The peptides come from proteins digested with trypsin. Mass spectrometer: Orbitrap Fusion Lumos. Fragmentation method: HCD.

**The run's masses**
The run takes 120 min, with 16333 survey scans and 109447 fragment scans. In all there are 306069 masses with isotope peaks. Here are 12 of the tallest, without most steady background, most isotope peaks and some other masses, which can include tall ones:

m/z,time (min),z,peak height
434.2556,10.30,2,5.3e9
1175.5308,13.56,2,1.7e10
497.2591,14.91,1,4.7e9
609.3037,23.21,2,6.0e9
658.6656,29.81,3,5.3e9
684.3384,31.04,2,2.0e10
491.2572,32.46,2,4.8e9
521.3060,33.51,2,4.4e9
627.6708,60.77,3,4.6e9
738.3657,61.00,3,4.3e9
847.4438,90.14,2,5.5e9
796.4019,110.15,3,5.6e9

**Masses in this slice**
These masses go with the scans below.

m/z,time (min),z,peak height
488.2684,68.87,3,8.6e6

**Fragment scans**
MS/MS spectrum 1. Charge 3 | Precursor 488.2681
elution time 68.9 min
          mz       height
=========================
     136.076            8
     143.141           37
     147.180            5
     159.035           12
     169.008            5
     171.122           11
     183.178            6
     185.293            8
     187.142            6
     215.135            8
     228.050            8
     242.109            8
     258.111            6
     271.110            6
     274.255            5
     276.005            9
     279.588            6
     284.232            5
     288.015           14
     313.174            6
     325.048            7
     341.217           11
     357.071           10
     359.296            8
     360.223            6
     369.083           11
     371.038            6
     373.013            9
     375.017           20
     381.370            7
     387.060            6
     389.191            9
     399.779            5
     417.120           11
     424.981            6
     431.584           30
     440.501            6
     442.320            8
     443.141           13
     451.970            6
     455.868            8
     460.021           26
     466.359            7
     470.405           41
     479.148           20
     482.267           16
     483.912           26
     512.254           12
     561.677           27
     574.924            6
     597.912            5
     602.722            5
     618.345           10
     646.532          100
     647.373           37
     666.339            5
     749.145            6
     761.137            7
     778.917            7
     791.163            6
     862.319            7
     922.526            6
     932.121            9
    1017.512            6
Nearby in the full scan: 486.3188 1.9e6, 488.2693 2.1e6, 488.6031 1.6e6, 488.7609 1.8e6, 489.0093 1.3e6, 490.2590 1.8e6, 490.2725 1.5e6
Fragment matches: b4 = 341.217; precursor-H2O^3 = 482.267; y8^2 = 512.254; y10^2 = 618.345
Proposed peptides:
  GLGLVTEVFRDEK: highly likely

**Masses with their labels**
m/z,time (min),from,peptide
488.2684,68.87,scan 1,GLGLVTEVFRDEK